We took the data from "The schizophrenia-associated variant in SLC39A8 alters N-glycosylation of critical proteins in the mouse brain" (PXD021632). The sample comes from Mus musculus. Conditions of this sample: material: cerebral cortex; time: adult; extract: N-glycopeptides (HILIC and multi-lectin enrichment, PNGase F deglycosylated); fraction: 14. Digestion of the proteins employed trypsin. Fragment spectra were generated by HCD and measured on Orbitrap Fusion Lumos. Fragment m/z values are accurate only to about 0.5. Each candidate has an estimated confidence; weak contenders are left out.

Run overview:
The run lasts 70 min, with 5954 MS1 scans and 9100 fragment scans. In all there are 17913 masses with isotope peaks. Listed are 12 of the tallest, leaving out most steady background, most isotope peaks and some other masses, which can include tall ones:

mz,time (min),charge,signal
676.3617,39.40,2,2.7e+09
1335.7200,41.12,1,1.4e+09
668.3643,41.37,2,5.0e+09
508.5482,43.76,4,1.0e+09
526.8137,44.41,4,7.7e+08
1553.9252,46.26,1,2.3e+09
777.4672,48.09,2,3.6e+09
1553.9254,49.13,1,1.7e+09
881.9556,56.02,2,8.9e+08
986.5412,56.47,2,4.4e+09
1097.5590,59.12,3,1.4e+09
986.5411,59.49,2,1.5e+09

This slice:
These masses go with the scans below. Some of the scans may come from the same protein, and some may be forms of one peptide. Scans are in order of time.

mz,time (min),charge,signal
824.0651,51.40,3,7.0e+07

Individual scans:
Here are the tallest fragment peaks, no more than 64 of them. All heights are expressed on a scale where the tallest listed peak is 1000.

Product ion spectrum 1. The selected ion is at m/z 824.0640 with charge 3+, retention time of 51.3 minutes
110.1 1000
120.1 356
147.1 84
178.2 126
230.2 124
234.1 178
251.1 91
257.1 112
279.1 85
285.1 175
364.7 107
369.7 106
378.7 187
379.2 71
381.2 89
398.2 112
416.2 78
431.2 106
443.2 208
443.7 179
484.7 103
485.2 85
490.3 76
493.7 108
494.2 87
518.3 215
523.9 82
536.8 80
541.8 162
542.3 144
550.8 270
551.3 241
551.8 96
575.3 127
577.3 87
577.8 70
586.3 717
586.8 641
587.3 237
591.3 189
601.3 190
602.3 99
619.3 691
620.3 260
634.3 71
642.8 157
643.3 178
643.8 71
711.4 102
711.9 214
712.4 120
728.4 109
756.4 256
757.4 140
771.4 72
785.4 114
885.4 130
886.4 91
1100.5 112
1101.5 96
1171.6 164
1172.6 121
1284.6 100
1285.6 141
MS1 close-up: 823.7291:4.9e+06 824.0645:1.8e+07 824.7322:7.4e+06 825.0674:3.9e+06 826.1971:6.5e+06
Candidate: none found

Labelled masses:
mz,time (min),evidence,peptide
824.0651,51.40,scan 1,unlabelled